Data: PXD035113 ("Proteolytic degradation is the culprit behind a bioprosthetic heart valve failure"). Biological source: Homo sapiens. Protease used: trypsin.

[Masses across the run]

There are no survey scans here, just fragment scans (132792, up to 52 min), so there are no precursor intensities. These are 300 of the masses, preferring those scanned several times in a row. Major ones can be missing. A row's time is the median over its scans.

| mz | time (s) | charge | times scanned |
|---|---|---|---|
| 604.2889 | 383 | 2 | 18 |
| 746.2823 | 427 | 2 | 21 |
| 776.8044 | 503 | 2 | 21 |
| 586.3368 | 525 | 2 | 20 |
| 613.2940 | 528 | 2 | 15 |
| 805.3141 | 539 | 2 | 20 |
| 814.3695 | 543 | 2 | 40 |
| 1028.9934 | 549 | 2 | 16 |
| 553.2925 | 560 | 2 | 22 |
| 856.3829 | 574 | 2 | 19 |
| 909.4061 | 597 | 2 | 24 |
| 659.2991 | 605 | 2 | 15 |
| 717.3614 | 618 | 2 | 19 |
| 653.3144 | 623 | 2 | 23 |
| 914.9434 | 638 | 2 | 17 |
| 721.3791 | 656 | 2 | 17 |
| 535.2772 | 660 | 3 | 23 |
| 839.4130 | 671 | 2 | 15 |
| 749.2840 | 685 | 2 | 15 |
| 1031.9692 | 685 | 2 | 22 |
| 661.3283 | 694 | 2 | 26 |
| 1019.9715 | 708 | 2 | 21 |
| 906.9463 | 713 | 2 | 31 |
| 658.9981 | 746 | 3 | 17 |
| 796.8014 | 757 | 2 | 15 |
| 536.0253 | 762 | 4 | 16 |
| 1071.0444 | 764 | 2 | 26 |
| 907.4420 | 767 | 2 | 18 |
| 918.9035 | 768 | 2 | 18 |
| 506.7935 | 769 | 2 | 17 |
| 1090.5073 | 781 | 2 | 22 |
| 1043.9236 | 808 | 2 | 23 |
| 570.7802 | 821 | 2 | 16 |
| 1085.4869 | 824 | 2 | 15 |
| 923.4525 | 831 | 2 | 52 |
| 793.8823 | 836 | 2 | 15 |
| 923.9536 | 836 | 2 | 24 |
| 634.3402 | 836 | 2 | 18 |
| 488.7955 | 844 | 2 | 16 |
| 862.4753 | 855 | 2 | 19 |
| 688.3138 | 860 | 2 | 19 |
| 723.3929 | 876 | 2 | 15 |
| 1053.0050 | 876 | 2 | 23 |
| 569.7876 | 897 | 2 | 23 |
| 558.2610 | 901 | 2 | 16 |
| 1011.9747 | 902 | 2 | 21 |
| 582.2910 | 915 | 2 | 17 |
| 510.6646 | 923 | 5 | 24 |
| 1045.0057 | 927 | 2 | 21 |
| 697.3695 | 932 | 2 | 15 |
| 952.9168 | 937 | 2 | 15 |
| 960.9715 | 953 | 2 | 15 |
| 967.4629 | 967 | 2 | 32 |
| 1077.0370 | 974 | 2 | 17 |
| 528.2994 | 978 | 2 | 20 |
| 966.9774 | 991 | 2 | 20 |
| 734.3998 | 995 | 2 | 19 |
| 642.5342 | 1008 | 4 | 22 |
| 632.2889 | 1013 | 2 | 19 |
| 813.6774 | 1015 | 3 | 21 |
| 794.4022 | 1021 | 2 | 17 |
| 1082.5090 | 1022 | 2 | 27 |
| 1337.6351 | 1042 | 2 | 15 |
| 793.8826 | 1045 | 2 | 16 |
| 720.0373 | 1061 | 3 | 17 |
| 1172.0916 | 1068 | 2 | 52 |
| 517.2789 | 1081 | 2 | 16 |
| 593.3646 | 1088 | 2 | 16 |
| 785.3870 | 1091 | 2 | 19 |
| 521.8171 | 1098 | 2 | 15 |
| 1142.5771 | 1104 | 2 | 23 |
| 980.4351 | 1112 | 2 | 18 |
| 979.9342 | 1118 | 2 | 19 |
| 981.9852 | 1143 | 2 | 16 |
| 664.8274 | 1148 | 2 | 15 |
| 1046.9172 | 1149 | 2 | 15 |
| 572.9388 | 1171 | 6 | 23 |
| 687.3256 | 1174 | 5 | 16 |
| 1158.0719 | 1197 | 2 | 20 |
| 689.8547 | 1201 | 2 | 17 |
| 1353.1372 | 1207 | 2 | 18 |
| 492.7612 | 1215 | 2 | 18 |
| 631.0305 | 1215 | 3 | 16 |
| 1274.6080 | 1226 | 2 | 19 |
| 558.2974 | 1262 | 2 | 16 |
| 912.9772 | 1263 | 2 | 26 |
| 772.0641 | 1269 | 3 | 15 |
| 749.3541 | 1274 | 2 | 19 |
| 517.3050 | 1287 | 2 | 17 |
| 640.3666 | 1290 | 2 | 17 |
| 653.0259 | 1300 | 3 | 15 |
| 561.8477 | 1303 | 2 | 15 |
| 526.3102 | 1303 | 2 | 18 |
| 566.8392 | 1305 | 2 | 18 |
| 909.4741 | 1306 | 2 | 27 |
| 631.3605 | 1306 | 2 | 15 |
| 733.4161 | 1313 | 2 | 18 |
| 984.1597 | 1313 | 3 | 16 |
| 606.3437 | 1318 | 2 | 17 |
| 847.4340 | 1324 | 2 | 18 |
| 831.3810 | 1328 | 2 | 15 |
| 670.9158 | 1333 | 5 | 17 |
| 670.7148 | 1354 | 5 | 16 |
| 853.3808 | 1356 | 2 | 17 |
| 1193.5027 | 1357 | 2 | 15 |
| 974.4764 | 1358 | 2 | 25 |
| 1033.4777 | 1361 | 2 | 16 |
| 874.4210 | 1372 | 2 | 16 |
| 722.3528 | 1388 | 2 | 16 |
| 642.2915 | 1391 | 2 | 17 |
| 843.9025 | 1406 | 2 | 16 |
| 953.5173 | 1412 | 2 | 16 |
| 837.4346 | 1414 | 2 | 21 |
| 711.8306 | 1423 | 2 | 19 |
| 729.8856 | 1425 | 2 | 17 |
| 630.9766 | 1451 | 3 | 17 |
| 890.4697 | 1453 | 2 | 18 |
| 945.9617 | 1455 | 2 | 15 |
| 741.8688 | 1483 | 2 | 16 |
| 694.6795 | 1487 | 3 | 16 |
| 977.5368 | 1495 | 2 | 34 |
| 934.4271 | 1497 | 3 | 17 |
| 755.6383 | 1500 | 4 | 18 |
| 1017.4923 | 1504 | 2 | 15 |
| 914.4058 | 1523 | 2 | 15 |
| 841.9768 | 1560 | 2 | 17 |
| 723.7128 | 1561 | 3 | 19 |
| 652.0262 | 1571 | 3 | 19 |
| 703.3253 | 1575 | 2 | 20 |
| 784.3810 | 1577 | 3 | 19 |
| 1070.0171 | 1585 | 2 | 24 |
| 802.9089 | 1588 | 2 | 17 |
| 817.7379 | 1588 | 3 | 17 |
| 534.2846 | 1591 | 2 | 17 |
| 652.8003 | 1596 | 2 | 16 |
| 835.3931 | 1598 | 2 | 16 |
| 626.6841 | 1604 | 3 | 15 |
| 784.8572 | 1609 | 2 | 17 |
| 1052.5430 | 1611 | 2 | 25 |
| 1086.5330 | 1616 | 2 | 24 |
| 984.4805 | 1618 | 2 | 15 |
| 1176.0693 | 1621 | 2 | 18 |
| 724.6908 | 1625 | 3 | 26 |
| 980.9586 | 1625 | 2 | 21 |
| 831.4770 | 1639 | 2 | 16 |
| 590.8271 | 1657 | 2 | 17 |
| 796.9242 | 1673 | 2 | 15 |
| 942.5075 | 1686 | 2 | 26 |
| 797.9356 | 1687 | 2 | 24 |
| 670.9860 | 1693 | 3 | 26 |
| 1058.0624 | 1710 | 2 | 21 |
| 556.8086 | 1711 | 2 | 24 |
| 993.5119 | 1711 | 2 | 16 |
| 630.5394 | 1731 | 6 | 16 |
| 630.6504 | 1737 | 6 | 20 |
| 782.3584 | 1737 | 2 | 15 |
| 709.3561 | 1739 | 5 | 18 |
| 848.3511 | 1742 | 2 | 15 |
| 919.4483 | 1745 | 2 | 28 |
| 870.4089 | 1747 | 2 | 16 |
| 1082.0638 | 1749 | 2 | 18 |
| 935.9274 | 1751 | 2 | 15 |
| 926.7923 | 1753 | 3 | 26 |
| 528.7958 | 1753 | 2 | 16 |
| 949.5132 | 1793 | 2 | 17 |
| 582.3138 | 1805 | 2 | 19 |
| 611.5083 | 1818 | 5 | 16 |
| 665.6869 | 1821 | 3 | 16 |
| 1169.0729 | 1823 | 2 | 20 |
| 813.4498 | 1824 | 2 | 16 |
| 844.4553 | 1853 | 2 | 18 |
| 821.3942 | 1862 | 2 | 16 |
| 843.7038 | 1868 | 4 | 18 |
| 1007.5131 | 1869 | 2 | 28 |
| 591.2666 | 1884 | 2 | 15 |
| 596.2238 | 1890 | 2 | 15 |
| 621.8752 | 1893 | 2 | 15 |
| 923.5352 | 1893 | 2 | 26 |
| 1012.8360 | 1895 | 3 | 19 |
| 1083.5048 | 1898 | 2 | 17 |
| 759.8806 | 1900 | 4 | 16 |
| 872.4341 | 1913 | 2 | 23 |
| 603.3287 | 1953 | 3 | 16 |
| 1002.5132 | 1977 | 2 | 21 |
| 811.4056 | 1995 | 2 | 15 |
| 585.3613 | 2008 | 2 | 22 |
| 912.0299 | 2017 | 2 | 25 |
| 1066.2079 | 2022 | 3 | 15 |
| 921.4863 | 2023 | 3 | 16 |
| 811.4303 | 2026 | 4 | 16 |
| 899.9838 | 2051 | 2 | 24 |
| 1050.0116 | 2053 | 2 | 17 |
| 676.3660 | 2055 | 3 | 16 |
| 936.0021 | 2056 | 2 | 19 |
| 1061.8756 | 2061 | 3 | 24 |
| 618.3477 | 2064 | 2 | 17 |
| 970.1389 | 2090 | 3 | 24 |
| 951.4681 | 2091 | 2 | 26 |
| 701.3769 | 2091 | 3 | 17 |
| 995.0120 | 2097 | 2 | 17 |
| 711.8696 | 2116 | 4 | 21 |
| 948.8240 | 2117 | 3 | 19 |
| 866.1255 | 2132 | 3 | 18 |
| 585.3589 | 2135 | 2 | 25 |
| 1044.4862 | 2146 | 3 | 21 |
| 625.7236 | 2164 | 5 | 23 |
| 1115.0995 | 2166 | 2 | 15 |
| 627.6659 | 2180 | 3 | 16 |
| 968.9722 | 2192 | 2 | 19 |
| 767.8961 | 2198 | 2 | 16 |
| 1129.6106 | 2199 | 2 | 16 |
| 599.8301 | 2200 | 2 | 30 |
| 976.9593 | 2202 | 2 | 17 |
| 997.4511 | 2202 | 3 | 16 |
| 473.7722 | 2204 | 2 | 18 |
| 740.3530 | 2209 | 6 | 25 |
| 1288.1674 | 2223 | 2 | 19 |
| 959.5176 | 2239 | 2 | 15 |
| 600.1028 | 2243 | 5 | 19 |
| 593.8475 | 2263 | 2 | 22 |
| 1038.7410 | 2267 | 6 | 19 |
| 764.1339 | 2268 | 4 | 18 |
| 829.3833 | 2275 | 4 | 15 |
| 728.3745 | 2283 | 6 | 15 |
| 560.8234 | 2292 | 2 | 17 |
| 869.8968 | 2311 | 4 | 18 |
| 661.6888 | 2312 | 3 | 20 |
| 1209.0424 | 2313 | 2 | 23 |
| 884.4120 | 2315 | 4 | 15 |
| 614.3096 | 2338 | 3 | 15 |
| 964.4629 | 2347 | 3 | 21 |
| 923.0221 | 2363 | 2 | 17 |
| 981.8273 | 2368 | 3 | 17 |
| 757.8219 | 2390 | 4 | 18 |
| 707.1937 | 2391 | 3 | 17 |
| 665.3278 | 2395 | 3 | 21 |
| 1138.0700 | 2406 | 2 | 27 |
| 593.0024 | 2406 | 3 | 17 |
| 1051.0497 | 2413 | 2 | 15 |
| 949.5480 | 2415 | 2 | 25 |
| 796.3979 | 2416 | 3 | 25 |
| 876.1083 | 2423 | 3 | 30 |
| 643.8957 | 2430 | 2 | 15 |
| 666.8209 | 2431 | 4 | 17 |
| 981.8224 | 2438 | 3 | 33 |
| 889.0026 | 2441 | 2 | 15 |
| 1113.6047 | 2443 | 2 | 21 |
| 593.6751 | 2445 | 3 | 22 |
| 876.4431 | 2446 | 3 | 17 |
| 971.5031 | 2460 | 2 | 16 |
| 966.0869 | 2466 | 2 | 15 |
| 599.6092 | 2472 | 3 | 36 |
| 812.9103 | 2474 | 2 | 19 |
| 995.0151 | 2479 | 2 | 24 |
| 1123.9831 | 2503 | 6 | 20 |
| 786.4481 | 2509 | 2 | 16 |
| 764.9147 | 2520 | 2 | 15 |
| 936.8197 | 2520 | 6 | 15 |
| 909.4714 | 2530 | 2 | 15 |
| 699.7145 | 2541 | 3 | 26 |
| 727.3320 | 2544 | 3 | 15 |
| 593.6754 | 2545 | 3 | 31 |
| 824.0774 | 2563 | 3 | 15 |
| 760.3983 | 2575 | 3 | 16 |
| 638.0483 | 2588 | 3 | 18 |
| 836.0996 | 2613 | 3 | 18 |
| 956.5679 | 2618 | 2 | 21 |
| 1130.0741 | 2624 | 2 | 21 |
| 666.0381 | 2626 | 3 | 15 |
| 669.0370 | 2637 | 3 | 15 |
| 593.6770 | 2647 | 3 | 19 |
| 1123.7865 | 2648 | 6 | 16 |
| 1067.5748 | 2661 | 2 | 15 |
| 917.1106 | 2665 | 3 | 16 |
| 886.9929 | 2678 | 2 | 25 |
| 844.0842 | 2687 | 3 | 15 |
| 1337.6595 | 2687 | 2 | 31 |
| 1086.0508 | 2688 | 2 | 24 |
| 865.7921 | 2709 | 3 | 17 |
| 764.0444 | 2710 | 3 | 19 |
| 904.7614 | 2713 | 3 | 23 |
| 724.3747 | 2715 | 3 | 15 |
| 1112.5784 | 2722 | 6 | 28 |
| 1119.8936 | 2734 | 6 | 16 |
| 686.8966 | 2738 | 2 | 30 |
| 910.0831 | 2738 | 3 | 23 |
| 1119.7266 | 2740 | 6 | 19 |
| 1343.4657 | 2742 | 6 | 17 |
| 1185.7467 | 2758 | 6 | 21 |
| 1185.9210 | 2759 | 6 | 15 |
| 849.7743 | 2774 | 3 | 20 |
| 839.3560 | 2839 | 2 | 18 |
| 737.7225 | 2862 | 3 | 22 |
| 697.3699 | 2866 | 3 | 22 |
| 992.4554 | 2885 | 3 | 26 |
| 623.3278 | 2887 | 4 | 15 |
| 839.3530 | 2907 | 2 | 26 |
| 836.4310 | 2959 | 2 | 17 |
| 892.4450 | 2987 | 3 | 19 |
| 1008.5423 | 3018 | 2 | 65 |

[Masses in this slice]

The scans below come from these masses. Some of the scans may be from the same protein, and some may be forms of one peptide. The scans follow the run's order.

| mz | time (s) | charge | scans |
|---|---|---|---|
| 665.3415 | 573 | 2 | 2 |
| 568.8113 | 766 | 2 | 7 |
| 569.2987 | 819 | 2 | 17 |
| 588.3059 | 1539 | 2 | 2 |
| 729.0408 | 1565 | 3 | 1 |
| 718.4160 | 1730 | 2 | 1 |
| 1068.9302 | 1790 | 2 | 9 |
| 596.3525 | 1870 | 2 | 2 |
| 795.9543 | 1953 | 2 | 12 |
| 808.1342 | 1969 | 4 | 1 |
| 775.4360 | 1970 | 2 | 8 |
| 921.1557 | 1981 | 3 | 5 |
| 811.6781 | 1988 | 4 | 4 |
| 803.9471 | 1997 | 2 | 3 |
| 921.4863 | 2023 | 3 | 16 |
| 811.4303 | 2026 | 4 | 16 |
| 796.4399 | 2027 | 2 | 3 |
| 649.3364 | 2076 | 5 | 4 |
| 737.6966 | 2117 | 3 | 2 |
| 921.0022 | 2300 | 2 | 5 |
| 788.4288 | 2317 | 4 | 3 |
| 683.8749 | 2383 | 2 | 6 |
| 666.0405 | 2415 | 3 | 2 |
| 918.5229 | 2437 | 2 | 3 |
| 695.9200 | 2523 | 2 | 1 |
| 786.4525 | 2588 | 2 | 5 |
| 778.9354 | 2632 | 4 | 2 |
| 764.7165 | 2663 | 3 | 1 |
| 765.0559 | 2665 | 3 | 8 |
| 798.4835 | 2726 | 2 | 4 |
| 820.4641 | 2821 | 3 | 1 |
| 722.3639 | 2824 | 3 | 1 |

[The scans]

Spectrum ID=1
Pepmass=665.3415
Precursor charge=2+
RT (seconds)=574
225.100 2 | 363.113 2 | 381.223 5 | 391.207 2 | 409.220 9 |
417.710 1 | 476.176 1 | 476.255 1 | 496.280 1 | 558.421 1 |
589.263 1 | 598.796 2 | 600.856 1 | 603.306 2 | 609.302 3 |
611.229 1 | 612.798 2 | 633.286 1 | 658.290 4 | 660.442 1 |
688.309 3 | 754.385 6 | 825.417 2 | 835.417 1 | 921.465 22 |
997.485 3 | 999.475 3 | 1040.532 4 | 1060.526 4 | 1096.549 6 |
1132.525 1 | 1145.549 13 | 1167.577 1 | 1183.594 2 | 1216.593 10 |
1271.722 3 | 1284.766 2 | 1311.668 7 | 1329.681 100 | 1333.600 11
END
Candidate sequences:
- IASHPAEQYVSK, 99%
Source protein: Collagen alpha-6(VI) chain (COL6A6, A6NMZ7)
Peak annotations: 496.280 = y4+, 921.465 = y8+, 1145.549 = y10+, 1216.593 = y11+, 409.220 = b4+, 417.710 = b8++, 997.485 = b9+, 1096.549 = b10+, 1183.594 = b11+, 1040.532 = y9-H2O+, 391.207 = b4-H2O+, 381.223 = a4+, 1329.681 = prec+, 589.263 = internal PAEQY

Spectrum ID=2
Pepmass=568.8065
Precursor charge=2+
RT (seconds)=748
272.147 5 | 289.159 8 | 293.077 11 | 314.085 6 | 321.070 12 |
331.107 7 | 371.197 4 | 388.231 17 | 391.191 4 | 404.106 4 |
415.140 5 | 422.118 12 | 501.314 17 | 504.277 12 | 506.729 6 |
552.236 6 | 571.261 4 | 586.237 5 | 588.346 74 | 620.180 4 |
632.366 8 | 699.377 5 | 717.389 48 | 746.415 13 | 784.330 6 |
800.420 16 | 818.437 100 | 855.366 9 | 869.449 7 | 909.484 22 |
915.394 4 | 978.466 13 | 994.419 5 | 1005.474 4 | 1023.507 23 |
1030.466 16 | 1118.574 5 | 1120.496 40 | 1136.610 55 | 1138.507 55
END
Candidate sequences:
- LNYNKLTDR, 90%
Source protein: Prolargin (PRELP, P51888)
Peak annotations: 504.277 = y4+, 632.366 = y5+, 909.484 = y7+, 1023.507 = y8+, 391.191 = b3+, 746.415 = b6+

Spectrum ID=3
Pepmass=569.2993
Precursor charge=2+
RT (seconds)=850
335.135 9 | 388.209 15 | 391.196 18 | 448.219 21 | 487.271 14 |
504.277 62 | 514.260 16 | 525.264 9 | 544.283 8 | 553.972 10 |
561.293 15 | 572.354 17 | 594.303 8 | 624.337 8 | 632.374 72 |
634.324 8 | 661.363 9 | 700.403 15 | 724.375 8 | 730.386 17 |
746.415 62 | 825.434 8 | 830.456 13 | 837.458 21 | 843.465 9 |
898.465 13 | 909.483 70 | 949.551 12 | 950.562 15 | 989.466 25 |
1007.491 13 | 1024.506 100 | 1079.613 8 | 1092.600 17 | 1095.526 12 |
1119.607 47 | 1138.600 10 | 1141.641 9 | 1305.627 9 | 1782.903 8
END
Compared with scan 2, this peptide measures about 0.99 Da heavier. The peaks in common include scan 2's y4+, y5+ and y7+. Shifted by that mass: scan 2's y8+ to 1024.506.
Candidate sequences:
- LN[Deamidated]YNKLTDR, 99%
Source protein: Prolargin (PRELP, P51888)
Peak annotations: 391.196 = y3+, 504.277 = y4+, 632.374 = y5+, 746.415 = y6+, 909.483 = y7+, 1024.506 = y8+, 634.324 = b5+, 1007.491 = y8-NH3+, 730.386 = b6-NH3+, 830.456 = b7-H2O+

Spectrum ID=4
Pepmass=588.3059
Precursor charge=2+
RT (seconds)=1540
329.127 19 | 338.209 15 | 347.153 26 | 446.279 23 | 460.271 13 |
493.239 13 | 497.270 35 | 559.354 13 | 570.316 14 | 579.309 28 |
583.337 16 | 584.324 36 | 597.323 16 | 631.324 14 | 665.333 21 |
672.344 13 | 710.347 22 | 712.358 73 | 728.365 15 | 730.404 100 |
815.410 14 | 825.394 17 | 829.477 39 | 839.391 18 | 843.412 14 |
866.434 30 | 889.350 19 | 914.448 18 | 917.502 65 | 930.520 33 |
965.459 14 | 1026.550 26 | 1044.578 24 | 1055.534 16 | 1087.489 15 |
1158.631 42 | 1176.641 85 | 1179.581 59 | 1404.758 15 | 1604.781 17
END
Candidate sequences:
- MNTVFHIWK, 99%
Source protein: Protein NipSnap homolog 3A (NIPSNAP3A, Q9UFN0)
Peak annotations: 446.279 = y3+, 583.337 = y4+, 730.404 = y5+, 829.477 = y6+, 930.520 = y7+, 1044.578 = y8+, 843.412 = b7+, 1026.550 = y8-H2O+, 329.127 = b3-H2O+, 579.309 = prec-H2O++

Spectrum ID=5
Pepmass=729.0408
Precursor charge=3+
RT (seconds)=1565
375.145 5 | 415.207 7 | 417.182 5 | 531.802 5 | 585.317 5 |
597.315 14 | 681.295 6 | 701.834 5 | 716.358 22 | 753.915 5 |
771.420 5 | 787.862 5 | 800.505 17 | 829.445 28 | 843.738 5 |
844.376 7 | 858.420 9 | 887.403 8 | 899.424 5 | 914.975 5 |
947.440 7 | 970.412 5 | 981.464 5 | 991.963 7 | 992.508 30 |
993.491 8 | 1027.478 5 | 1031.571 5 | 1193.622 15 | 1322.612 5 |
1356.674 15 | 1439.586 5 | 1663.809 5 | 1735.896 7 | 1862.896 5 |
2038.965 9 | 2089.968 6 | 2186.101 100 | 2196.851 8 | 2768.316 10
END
Candidate sequences:
- LRPMSMLYYDDGQNIIKK, 90%
Source protein: Inhibin beta A chain (INHBA, P08476)
Peak annotations: 800.505 = y7+, 1193.622 = y10+, 597.315 = y10++, 1356.674 = y11+, 585.317 = b5+, 716.358 = b6+, 829.445 = b7+, 992.508 = b8+, 899.424 = b15++, 947.440 = b16-NH3++

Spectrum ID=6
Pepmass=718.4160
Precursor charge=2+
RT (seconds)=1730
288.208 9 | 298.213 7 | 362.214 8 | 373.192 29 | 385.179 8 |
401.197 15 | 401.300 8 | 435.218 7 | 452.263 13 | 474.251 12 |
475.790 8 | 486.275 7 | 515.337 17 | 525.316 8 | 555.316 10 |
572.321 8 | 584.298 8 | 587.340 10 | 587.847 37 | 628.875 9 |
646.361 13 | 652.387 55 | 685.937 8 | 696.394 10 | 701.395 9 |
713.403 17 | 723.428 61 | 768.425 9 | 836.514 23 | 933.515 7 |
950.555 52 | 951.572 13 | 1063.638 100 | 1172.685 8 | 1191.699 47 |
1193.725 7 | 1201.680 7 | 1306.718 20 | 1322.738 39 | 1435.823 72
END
Candidate sequences:
- LMQLNLAHNILR, 99%
Source protein: Prolargin (PRELP, P51888)
Peak annotations: 652.387 = y5+, 723.428 = y6+, 362.214 = y6++, 836.514 = y7+, 950.555 = y8+, 1063.638 = y9+, 1191.699 = y10+, 1322.738 = y11+, 373.192 = b3+, 486.275 = b4+, 713.403 = b6+, 1435.823 = prec+

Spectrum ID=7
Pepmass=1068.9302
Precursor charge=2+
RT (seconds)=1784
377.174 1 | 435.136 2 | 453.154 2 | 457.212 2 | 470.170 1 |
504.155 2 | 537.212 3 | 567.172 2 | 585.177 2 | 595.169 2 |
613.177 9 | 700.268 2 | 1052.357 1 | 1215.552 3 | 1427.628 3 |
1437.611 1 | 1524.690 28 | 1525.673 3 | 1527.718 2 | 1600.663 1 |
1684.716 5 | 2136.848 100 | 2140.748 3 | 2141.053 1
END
Candidate sequences:
- EC[Carbamidomethyl]YC[Carbamidomethyl]PPDFPSALYC[Carbamidomethyl]DSR, 90%
Source protein: Prolargin (PRELP, P51888)
Peak annotations: 377.174 = y3+, 537.212 = y4+, 700.268 = y5+, 1215.552 = y10+, 1427.628 = y12+, 1524.690 = y13+, 1684.716 = y14+, 613.177 = b4+, 1600.663 = b13+, 435.136 = b3-H2O+, 595.169 = b4-H2O+, 2136.848 = prec+, 457.212 = internal PPDF, 470.170 = internal C[Carbamidomethyl]PPD

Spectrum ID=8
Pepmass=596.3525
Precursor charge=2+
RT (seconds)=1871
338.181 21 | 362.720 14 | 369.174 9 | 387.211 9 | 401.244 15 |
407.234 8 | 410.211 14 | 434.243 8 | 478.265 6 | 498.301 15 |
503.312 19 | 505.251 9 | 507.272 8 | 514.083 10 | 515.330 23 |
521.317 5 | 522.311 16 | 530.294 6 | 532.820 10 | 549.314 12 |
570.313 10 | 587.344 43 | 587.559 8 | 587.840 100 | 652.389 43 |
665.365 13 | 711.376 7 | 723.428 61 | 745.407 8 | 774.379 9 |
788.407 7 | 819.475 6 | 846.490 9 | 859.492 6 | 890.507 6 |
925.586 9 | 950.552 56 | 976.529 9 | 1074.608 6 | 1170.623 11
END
Against scan 6, this peptide measures about 244.13 Da lighter. Recurring here: that scan's y5+, y6+ and y8+.
Candidate sequences:
- QLNLAHNILR, 85%
Source protein: Prolargin (PRELP, P51888)
Peak annotations: 515.330 = y4+, 652.389 = y5+, 723.428 = y6+, 950.552 = y8+, 498.301 = y4-NH3+, 819.475 = y7-NH3+, 338.181 = b3-H2O+, 522.311 = b5-H2O+, 774.379 = b7-NH3+, 387.211 = b7-H2O++, 587.344 = prec-H2O++, 587.840 = prec-NH3++

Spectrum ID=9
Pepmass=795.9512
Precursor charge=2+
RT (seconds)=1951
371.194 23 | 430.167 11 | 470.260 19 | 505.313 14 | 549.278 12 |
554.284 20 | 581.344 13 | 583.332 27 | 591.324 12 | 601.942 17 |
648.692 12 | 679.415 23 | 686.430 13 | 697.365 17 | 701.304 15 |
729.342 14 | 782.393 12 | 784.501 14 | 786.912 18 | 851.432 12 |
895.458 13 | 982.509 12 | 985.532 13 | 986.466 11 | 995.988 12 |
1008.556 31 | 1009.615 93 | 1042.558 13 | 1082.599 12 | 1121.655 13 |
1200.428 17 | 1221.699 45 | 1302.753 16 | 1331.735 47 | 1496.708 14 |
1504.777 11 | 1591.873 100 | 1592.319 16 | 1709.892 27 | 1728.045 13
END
Candidate sequences:
- LENLLLLDLQHNR, 99%
Source protein: Prolargin (PRELP, P51888)
Peak annotations: 554.284 = y4+, 782.393 = y6+, 895.458 = y7+, 1008.556 = y8+, 1121.655 = y9+, 470.260 = b4+, 1302.753 = b11+, 1331.735 = y11-NH3+, 679.415 = b6-NH3+

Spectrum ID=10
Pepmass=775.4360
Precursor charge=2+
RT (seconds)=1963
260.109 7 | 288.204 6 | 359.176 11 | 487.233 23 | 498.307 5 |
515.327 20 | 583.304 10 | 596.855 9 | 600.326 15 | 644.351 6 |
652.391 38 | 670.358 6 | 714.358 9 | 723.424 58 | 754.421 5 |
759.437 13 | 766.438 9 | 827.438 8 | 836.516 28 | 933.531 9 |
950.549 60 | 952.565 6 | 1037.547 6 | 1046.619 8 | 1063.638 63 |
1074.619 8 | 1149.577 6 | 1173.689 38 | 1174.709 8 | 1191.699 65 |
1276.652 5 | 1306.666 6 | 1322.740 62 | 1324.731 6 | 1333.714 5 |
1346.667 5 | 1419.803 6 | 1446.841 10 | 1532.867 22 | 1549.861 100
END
Relative to scan 6, this peptide measures about 114.04 Da heavier. Shared peaks include scan 6's y5+, y6+, y7+, y8+, y9+, y10+ and y11+. Moved by the same mass: scan 6's b3+ to 487.233 (b4+ here), b4+ to 600.326 (b5+ here), b6+ to 827.438 (b7+ here).
Candidate sequences:
- NLMQLNLAHNILR, 99%
Source protein: Prolargin (PRELP, P51888)
Peak annotations: 288.204 = y2+, 515.327 = y4+, 652.391 = y5+, 723.424 = y6+, 836.516 = y7+, 950.549 = y8+, 1063.638 = y9+, 1191.699 = y10+, 1322.740 = y11+, 359.176 = b3+, 487.233 = b4+, 600.326 = b5+, 714.358 = b6+, 827.438 = b7+, 1149.577 = b10+, 498.307 = y4-NH3+, 933.531 = y8-NH3+, 1046.619 = y9-NH3+, 766.438 = prec-H2O++, 1549.861 = prec+, 260.109 = internal MQ

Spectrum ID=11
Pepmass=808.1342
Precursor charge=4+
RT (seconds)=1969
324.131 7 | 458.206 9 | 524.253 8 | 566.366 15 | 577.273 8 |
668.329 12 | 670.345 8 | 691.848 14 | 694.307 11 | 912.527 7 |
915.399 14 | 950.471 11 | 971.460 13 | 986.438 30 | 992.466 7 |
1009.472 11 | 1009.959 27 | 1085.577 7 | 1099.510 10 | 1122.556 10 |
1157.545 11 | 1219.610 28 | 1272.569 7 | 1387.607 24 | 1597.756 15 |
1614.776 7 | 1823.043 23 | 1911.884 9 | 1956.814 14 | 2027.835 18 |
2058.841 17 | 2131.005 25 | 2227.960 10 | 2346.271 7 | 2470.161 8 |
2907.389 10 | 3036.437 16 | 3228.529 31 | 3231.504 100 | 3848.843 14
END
Candidate sequences:
- GHEGPVWQVAWAHPMYGNILASC[Carbamidomethyl]SYDRK, 90%
Source protein: Protein SEC13 homolog (SEC13, P55735)
Peak annotations: 668.329 = y5+, 915.399 = y7+, 458.206 = y7++, 986.438 = y8+, 1099.510 = y9+, 1911.884 = y16+, 950.471 = y24+++, 324.131 = b3+, 577.273 = b6+, 1009.472 = b18++, 2131.005 = b19+, 1122.556 = b20++, 1272.569 = b23-H2O++

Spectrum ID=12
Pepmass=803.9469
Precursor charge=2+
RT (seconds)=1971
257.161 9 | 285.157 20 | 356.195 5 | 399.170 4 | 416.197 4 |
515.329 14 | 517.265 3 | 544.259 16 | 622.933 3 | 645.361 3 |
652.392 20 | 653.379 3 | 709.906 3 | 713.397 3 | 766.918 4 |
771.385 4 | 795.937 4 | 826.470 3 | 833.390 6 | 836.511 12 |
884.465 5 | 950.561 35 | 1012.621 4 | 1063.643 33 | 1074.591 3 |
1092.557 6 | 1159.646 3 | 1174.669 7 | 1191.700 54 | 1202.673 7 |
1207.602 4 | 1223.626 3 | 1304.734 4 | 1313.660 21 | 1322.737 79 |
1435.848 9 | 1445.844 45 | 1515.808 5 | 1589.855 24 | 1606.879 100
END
Relative to scan 10, this peptide measures about 57.02 Da heavier. Recurring here: that scan's y4+, y5+, y7+, y8+, y9+, y10+ and y11+. Moved by the same mass: that scan's b3+ to 416.197, b4+ to 544.259, b6+ to 771.385, b7+ to 884.465.
Candidate sequences:
- [Carbamidomethyl]-NLMQLNLAHNILR, 85%
Source protein: Prolargin (PRELP, P51888)
Peak annotations: 515.329 = y4+, 652.392 = y5+, 836.511 = y7+, 950.561 = y8+, 1063.643 = y9+, 1191.700 = y10+, 1322.737 = y11+, 1435.848 = y12+, 285.157 = b2+, 416.197 = b3+, 544.259 = b4+, 771.385 = b6+, 884.465 = b7+, 1092.557 = b9+, 1174.669 = y10-NH3+, 709.906 = y12-NH3++, 399.170 = b3-NH3+, 257.161 = a2+, 356.195 = internal QLN

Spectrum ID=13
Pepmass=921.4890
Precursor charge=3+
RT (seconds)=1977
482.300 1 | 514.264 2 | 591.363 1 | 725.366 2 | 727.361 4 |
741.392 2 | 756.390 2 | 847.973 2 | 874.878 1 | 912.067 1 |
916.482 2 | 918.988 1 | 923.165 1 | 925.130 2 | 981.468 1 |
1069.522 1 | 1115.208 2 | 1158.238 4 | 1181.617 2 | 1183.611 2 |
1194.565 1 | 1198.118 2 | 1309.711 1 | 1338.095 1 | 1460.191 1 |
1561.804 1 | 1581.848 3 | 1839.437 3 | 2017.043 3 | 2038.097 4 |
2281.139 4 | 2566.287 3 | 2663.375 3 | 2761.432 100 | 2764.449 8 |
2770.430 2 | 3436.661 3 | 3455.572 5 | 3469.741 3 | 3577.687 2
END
Candidate sequences:
- VPTAIHQLYLDSN[Deamidated]KIETIPNGYFK, 85%
Source protein: Prolargin (PRELP, P51888)
Peak annotations: 514.264 = y4+, 725.366 = y6+, 1181.617 = y10+, 1309.711 = y11+, 756.390 = y13++, 2281.139 = y19+, 2566.287 = y22+, 2663.375 = y23+, 482.300 = b5+, 727.361 = b13++, 1581.848 = b14+, 847.973 = b15++, 2038.097 = b18+

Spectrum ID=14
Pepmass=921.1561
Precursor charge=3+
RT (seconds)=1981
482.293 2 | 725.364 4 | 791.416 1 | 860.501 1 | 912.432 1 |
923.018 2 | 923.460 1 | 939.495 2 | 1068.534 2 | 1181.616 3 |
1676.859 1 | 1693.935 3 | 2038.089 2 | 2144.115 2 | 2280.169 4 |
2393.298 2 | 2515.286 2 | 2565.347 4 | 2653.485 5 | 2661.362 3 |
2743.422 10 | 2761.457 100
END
Compared with scan 13, the neutral mass is about 1.00 Da lighter. The peaks in common include scan 13's b5+, y6+ and y10+. Shifted by that mass: that scan's y19+ to 2280.169.
Candidate sequences:
- VPTAIHQLYLDSNKIETIPNGYFK, 90%
Source protein: Prolargin (PRELP, P51888)
Peak annotations: 725.364 = y6+, 939.495 = y8+, 1068.534 = y9+, 1181.616 = y10+, 2280.169 = y19+, 2565.347 = y22+, 482.293 = b5+, 860.501 = b8+, 1693.935 = b15+, 2761.457 = prec+

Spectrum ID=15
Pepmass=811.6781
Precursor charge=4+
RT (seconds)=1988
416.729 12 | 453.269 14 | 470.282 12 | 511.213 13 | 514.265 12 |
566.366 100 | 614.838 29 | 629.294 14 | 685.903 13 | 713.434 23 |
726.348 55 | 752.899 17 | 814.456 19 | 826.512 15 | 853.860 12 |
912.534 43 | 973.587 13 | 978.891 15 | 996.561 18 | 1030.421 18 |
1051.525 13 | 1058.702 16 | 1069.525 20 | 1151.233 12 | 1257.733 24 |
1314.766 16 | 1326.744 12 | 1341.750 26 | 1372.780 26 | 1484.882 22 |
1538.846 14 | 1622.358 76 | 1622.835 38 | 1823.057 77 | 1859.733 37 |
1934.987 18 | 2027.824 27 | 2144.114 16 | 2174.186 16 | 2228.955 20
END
Candidate sequences:
- MPPRVPTAIHQLYLDSNKIETIPN[Deamidated]GYFK, 40%
Source protein: Prolargin (PRELP, P51888), if the peptide is right
Peak annotations: 514.265 = y4+, 629.294 = y5+, 726.348 = y6+, 1069.525 = y9+, 2144.114 = y18+, 614.838 = b11++, 1341.750 = b12+, 1051.525 = y9-H2O+, 416.729 = b8-H2O++, 1622.358 = prec++

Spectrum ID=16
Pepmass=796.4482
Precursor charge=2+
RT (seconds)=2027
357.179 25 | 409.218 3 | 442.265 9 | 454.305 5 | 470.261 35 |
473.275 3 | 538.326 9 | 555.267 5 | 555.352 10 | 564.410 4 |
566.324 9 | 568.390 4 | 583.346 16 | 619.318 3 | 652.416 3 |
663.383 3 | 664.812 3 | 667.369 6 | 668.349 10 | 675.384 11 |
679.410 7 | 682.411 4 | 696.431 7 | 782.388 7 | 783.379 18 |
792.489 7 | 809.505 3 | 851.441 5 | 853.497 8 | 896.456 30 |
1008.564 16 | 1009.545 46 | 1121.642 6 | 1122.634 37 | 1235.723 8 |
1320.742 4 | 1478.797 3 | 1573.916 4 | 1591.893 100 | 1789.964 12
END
Against scan 9, this peptide measures about 0.99 Da heavier. Shared peaks include scan 9's b4+. Moved by the same mass: that scan's y4+ to 555.267, y6+ to 783.379, y7+ to 896.456, y8+ to 1009.545, y9+ to 1122.634.
Candidate sequences:
- LENLLLLDLQHN[Deamidated]R, 75%
- LENLLLLDLQ[Deamidated]HNR, 20%
The peaks do not settle the modification site.
Source protein: Prolargin (PRELP, P51888)
Peak annotations (first sequence): 555.267 = y4+, 668.349 = y5+, 783.379 = y6+, 896.456 = y7+, 1009.545 = y8+, 1122.634 = y9+, 1235.723 = y10+, 675.384 = y11++, 1478.797 = y12+, 357.179 = b3+, 470.261 = b4+, 583.346 = b5+, 696.431 = b6+, 809.505 = b7+, 566.324 = b5-NH3+, 679.410 = b6-NH3+, 792.489 = b7-NH3+, 442.265 = a4+, 555.352 = a5+, 1591.893 = prec+, 454.305 = internal NLLL

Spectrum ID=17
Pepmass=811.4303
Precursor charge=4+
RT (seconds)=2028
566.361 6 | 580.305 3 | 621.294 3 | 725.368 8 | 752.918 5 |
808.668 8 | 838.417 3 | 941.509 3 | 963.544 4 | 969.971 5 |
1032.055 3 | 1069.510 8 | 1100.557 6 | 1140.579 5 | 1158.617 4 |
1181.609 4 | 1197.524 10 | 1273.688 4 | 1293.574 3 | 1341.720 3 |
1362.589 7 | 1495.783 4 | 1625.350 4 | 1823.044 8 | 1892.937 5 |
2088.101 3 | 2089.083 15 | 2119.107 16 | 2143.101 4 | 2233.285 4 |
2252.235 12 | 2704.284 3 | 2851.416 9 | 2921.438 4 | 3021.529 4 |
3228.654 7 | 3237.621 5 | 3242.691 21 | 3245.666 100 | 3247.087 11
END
Against scan 14, the neutral mass is about 481.25 Da heavier. Shared peaks include scan 14's y6+ and y10+. Moved by the same mass: scan 14's b5+ to 963.544 (b9+ here), b8+ to 1341.720 (b12+ here).
Candidate sequences:
- MPPRVPTAIHQLYLDSNKIETIPNGYFK, 60%
Source protein: Prolargin (PRELP, P51888), if the peptide is right
Peak annotations: 725.368 = y6+, 1181.609 = y10+, 580.305 = y15+++, 2143.101 = y18+, 1140.579 = y19++, 963.544 = b9+, 1341.720 = b12+, 752.918 = b13++, 3242.691 = prec+

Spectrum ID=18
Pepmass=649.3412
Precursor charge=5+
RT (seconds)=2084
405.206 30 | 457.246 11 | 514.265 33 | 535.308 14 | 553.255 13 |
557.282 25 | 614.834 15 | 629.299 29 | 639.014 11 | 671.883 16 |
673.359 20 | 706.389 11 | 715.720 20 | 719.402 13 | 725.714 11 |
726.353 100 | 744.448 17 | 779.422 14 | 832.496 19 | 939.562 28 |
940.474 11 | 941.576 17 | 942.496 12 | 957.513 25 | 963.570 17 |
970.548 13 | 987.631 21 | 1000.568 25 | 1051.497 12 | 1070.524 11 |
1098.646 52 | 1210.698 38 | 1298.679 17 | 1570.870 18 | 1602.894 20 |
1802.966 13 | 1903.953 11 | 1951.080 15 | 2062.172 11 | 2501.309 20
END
Candidate sequences:
- MPPRVPTAIHQLYLDSNKIETIPNGYFK, 60%
Source protein: Prolargin (PRELP, P51888), if the peptide is right
Peak annotations: 457.246 = y3+, 514.265 = y4+, 779.422 = b7+, 614.834 = b11++, 1051.497 = y9-NH3+, 942.496 = y16-H2O++, 2501.309 = b22-NH3+

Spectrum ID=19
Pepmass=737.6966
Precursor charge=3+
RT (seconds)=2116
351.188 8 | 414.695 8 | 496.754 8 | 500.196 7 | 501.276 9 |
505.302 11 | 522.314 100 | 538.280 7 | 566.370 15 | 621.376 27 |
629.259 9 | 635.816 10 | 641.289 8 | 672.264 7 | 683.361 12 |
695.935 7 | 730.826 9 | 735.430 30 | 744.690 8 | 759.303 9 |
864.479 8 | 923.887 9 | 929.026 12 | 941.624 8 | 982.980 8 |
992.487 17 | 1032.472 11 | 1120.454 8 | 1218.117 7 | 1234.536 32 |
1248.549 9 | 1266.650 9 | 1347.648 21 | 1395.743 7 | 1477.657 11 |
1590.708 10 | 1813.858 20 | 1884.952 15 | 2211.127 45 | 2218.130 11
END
Candidate sequences:
- DLVAFHDFSSDLENVPHLR, 90%
Source protein: Prolargin (PRELP, P51888)
Peak annotations: 522.314 = y4+, 621.376 = y5+, 735.430 = y6+, 864.479 = y7+, 1266.650 = y11+, 683.361 = b6+, 1032.472 = b9+, 1234.536 = b11+, 1347.648 = b12+, 1590.708 = b14+, 538.280 = y9-NH3++, 982.980 = y17-H2O++

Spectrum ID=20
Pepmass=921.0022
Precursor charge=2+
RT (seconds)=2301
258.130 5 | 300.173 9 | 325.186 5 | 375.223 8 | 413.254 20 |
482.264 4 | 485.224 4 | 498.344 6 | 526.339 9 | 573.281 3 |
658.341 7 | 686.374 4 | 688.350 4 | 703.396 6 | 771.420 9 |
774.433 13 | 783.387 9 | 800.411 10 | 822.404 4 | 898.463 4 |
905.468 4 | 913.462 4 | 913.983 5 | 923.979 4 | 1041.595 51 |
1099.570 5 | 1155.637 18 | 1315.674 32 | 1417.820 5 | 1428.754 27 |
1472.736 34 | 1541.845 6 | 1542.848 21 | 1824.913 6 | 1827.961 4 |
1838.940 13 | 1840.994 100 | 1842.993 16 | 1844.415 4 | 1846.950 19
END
Candidate sequences: unidentified

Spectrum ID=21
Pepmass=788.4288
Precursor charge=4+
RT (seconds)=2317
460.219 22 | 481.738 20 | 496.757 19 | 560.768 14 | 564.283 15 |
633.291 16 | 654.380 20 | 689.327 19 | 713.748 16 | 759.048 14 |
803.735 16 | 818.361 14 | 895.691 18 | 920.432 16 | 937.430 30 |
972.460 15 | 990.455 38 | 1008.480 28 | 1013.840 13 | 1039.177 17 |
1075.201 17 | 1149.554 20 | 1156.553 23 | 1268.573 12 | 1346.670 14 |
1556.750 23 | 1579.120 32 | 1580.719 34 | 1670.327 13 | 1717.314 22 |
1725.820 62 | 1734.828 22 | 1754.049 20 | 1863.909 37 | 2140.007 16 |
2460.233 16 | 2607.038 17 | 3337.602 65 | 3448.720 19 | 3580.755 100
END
Candidate sequences: unassigned

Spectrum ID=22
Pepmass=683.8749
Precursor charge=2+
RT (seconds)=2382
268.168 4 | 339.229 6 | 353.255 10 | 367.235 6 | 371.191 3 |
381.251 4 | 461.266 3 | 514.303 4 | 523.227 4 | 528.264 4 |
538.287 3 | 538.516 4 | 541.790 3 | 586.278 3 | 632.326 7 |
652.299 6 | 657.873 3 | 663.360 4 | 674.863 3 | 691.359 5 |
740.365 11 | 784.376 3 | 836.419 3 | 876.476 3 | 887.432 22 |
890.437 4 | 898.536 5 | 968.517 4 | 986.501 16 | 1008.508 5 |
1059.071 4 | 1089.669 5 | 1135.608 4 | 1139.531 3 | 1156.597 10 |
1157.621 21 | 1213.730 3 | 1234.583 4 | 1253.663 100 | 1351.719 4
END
Candidate sequences:
- LPGLVFLYM[Carbamidomethyl]EK, 45%
- LPGLVFLYME[Carbamidomethyl]K, 25%
The peaks do not settle the modification site.
Source protein: Prolargin (PRELP, P51888), if the peptide is right
Peak annotations (first sequence): 740.365 = y5+, 887.432 = y6+, 986.501 = y7+, 1156.597 = y9+, 1253.663 = y10+, 268.168 = b3+, 381.251 = b4+, 541.790 = y8-NH3++, 353.255 = a4+, 674.863 = prec-H2O++, 367.235 = internal PGLV, 514.303 = internal PGLVF

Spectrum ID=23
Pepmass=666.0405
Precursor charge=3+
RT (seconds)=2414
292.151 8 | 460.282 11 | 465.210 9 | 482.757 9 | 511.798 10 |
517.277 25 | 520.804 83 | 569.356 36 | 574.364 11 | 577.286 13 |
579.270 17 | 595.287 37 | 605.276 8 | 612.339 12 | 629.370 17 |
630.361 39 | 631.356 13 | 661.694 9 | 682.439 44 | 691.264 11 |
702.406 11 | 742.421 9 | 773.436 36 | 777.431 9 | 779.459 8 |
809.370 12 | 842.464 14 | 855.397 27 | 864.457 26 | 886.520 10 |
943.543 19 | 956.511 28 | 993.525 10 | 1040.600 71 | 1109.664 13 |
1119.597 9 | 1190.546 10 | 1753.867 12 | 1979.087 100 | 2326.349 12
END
Candidate sequences:
- RWLLLC[Carbamidomethyl]NPGLAELIAEK, 99%
Source protein: Glycogen phosphorylase, liver form (PYGL, P06737)
Peak annotations: 460.282 = y4+, 702.406 = y6+, 773.436 = y7+, 886.520 = y8+, 943.543 = y9+, 1040.600 = y10+, 520.804 = y10++, 569.356 = b4+, 682.439 = b5+, 842.464 = b6+, 956.511 = b7+, 612.339 = b10++, 511.798 = y10-H2O++

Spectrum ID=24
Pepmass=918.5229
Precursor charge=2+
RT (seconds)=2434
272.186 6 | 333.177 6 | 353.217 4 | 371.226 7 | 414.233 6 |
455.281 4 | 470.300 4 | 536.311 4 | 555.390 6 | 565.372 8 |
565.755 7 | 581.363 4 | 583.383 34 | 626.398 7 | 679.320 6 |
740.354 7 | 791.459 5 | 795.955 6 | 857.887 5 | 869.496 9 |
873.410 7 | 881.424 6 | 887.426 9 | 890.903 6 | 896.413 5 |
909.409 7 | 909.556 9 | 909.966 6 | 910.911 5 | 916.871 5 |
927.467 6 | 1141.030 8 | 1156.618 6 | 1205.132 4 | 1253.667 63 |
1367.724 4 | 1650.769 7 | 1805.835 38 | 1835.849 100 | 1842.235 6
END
Candidate sequences:
- VLEKLPGLVFLYME[Carbamidomethyl]K, 30%
Source protein: Prolargin (PRELP, P51888), if the peptide is right
Peak annotations: 333.177 = y2+, 740.354 = y5+, 887.426 = y6+, 1156.618 = y9+, 1253.667 = y10+, 470.300 = b4+, 583.383 = b5+, 565.372 = b5-H2O+, 555.390 = a5+

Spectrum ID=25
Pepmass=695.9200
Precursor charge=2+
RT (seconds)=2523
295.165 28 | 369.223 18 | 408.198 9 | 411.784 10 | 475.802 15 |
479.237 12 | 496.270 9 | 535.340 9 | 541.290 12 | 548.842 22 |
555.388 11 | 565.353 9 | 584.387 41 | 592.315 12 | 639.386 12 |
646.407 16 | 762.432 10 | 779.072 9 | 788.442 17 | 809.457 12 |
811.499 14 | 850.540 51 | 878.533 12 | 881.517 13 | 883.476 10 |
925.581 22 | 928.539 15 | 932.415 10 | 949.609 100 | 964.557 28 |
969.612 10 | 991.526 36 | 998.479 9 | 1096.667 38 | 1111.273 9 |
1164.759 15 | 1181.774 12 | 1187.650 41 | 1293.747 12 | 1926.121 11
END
Candidate sequences:
- VLEKLPGLVFLY, 50%
Source protein: Prolargin (PRELP, P51888), if the peptide is right
Peak annotations: 295.165 = y2+, 850.540 = b8+, 949.609 = b9+, 1096.667 = b10+, 548.842 = b10++

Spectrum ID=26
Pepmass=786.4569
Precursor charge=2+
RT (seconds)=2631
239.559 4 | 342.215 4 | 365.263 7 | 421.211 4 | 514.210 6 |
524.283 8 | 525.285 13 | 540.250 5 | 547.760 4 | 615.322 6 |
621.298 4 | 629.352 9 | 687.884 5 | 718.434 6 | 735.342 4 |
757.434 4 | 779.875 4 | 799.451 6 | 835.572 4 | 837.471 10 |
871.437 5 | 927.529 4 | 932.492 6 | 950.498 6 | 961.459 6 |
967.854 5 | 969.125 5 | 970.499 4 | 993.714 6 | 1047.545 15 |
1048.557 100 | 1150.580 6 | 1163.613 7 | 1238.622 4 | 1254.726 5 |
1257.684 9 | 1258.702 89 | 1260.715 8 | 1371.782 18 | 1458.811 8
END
Candidate sequences: unassigned

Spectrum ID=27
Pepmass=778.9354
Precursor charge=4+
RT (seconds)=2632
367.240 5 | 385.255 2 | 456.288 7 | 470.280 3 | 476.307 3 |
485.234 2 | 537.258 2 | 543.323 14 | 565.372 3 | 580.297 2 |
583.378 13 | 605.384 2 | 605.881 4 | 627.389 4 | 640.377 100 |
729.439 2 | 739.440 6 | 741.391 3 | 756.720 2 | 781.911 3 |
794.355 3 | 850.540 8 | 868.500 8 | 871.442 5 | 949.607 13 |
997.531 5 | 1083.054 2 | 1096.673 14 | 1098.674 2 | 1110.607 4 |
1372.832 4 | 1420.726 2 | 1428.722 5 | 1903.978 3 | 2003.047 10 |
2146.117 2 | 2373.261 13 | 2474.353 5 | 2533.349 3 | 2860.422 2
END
Candidate sequences:
- VLEKLPGLVFLYMEKNQLEEVPSALPR, 99%
Source protein: Prolargin (PRELP, P51888)
Peak annotations: 385.255 = y3+, 456.288 = y4+, 543.323 = y5+, 640.377 = y6+, 739.440 = y7+, 868.500 = y8+, 997.531 = y9+, 1110.607 = y10+, 1903.978 = y16+, 583.378 = b5+, 850.540 = b8+, 949.607 = b9+, 1096.673 = b10+, 605.384 = b11++, 1372.832 = b12+, 2146.117 = y18-H2O+, 565.372 = b5-H2O+, 485.234 = internal NQLE, 627.389 = internal PGLVFL

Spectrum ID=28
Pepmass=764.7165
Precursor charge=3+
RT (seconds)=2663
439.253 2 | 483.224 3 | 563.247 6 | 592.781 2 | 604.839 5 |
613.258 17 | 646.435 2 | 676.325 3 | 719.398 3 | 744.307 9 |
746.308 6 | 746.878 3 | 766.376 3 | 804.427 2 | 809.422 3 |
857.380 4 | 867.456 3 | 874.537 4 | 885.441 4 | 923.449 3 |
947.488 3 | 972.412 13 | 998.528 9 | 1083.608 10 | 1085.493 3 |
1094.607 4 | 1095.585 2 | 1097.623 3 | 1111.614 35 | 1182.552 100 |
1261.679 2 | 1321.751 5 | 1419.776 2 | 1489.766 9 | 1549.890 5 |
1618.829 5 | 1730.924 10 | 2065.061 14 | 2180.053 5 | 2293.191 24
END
Candidate sequences: no peptide assigned

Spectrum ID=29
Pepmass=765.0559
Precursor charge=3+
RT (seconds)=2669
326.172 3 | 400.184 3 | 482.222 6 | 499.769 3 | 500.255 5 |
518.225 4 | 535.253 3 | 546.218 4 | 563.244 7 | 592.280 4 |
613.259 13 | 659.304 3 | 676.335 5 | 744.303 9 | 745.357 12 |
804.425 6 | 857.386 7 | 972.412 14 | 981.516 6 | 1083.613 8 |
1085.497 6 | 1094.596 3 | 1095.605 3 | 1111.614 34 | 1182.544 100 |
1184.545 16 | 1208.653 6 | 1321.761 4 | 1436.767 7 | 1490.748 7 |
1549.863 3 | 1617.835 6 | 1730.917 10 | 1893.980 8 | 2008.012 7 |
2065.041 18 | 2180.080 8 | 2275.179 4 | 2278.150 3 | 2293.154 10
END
Candidate sequences:
- LDGNYLKPPIPLDLMMC[Carbamidomethyl]FR, 99%
Source protein: Prolargin (PRELP, P51888)
Peak annotations: 482.222 = y3+, 613.259 = y4+, 744.303 = y5+, 857.386 = y6+, 972.412 = y7+, 1085.497 = y8+, 1182.544 = y9+, 1617.835 = y13+, 1730.917 = y14+, 1893.980 = y15+, 2008.012 = y16+, 2065.041 = y17+, 2180.080 = y18+, 400.184 = b4+, 563.244 = b5+, 676.335 = b6+, 804.425 = b7+, 499.769 = b9++, 1111.614 = b10+, 1208.653 = b11+, 1321.761 = b12+, 1436.767 = b13+, 1549.863 = b14+, 546.218 = b5-NH3+, 659.304 = b6-NH3+, 981.516 = b9-NH3+, 1094.596 = b10-NH3+, 535.253 = a5+, 1083.613 = a10+, 2293.154 = prec+, 326.172 = internal PLD, 1095.605 = b10-NH3+ iso1

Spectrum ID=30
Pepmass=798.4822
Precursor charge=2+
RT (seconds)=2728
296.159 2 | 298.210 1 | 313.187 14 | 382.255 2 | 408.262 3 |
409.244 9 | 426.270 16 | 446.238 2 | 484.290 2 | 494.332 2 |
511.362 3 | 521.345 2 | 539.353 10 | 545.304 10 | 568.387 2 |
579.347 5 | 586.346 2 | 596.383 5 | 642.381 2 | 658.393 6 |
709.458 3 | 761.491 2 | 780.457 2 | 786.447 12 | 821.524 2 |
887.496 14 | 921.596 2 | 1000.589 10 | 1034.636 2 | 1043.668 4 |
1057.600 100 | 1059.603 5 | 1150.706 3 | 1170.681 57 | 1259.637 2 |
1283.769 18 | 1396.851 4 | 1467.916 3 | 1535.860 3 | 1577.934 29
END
Candidate sequences:
- QALLLGLTQLVEAAR, 90%
Source protein: Soluble scavenger receptor cysteine-rich domain-containing protein SSC5D (SSC5D, A1L4H1)
Peak annotations: 446.238 = y4+, 545.304 = y5+, 658.393 = y6+, 786.447 = y7+, 887.496 = y8+, 1000.589 = y9+, 1057.600 = y10+, 1170.681 = y11+, 1283.769 = y12+, 642.381 = y12++, 1396.851 = y13+, 1467.916 = y14+, 313.187 = b3+, 426.270 = b4+, 539.353 = b5+, 596.383 = b6+, 709.458 = b7+, 1150.706 = b11+, 296.159 = b3-NH3+, 408.262 = b4-H2O+, 409.244 = b4-NH3+, 521.345 = b5-H2O+, 579.347 = b6-NH3+, 1034.636 = b10-NH3+, 511.362 = a5+, 298.210 = internal ALL

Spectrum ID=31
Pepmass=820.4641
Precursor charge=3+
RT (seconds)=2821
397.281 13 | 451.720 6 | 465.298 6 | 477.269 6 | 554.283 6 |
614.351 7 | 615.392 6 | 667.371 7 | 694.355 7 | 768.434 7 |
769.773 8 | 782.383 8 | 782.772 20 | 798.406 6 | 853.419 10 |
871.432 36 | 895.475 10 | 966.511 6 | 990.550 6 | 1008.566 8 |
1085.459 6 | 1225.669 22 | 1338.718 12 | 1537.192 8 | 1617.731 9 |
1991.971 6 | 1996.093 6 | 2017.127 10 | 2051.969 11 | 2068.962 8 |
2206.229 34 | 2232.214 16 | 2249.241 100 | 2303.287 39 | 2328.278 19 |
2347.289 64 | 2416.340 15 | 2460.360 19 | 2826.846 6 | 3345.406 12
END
Candidate sequences:
- [Carbamyl]-IPPGVFSKLENLLLLDLQHNR, 35%
Source protein: Prolargin (PRELP, P51888), if the peptide is right
Peak annotations: 554.283 = y4+, 667.371 = y5+, 782.383 = y6+, 895.475 = y7+, 1008.566 = y8+, 2206.229 = y19+, 2303.287 = y20+, 768.434 = y20+++, 1225.669 = b11+, 1338.718 = b12+, 990.550 = y8-H2O+, 2017.127 = b18-NH3+

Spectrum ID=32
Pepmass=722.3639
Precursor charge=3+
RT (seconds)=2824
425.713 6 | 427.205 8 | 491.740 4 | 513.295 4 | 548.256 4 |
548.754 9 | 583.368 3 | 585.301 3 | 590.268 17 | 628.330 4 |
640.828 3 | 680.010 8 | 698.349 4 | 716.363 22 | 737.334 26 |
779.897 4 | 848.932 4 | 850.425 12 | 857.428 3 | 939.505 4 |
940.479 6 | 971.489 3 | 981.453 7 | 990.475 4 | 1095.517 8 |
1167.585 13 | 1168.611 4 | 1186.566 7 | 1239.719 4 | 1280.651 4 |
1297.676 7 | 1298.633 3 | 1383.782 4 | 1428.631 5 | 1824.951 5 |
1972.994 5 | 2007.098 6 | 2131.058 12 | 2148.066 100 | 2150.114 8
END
Candidate sequences:
- QPDLFKDIINMLFYHDR, 90%
Source protein: Glycogen phosphorylase, liver form (PYGL, P06737)
Peak annotations: 427.205 = y3+, 590.268 = y4+, 737.334 = y5+, 850.425 = y6+, 425.713 = y6++, 981.453 = y7+, 1095.517 = y8+, 548.256 = y8++, 1824.951 = y14+, 939.505 = b8-H2O+, 940.479 = b8-NH3+, 1297.676 = b11-H2O+, 1298.633 = b11-NH3+, 779.897 = b13-NH3++, 1972.994 = b16-H2O+, 716.363 = prec-H2O+++

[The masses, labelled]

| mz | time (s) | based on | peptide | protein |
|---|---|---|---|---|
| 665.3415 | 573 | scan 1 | IASHPAEQYVSK | COL6A6 |
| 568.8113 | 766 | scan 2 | LNYNKLTDR | PRELP |
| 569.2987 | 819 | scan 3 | LN[Deamidated]YNKLTDR | PRELP |
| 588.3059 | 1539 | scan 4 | MNTVFHIWK | NIPSNAP3A |
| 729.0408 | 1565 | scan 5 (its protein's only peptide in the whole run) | LRPMSMLYYDDGQNIIKK | INHBA (rests on one peptide) |
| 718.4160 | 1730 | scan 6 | LMQLNLAHNILR | PRELP |
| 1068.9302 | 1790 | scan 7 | EC[Carbamidomethyl]YC[Carbamidomethyl]PPDFPSALYC[Carbamidomethyl]DSR | PRELP |
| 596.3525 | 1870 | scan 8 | QLNLAHNILR | PRELP |
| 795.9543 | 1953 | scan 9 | LENLLLLDLQHNR | PRELP |
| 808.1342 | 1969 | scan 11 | GHEGPVWQVAWAHPMYGNILASC[Carbamidomethyl]SYDRK | SEC13 |
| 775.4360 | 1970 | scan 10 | NLMQLNLAHNILR | PRELP |
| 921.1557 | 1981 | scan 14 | VPTAIHQLYLDSNKIETIPNGYFK | PRELP |
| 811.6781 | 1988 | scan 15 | MPPRVPTAIHQLYLDSNKIETIPN[Deamidated]GYFK (only a guess) | PRELP, if the peptide is right |
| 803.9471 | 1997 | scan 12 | [Carbamidomethyl]-NLMQLNLAHNILR | PRELP |
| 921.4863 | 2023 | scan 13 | VPTAIHQLYLDSN[Deamidated]KIETIPNGYFK | PRELP |
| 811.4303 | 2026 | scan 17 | MPPRVPTAIHQLYLDSNKIETIPNGYFK (uncertain) | PRELP, if the peptide is right |
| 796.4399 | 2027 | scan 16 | LENLLLLDLQHN[Deamidated]R (site uncertain) | PRELP |
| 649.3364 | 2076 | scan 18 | MPPRVPTAIHQLYLDSNKIETIPNGYFK (uncertain) | PRELP, if the peptide is right |
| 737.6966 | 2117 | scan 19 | DLVAFHDFSSDLENVPHLR | PRELP |
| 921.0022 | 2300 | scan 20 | not assigned | - |
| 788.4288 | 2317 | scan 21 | not assigned | - |
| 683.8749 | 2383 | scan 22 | LPGLVFLYM[Carbamidomethyl]EK (only a guess) | PRELP, if the peptide is right |
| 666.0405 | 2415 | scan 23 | RWLLLC[Carbamidomethyl]NPGLAELIAEK | PYGL |
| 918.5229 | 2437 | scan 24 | VLEKLPGLVFLYME[Carbamidomethyl]K (only a guess) | PRELP, if the peptide is right |
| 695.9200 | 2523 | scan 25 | VLEKLPGLVFLY (only a guess) | PRELP, if the peptide is right |
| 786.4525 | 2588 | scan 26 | not assigned | - |
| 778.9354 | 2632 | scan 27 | VLEKLPGLVFLYMEKNQLEEVPSALPR | PRELP |
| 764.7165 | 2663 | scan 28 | not assigned | - |
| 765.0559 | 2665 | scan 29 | LDGNYLKPPIPLDLMMC[Carbamidomethyl]FR | PRELP |
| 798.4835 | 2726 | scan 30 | QALLLGLTQLVEAAR | SSC5D |
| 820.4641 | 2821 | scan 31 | [Carbamyl]-IPPGVFSKLENLLLLDLQHNR (only a guess) | PRELP, if the peptide is right |
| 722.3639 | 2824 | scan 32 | QPDLFKDIINMLFYHDR | PYGL |

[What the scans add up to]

- Scans 2, 3, 6, 7, 8, 9, 10, 12, 13, 14, 16, 19, 27 and 29: 10 peptides of Prolargin (PRELP, P51888). These scans cover residues 76-92, 145-171, 194-206, 222-234, 240-263, 273-281, 335-353 and 357-375 of its 382 residues. Scans 15, 17, 18, 22, 24, 25 and 31 may belong here too.
- Scans 23 and 32: 2 peptides of Glycogen phosphorylase, liver form (PYGL, P06737). These scans cover residues 491-507 and 755-771 of its 847 residues.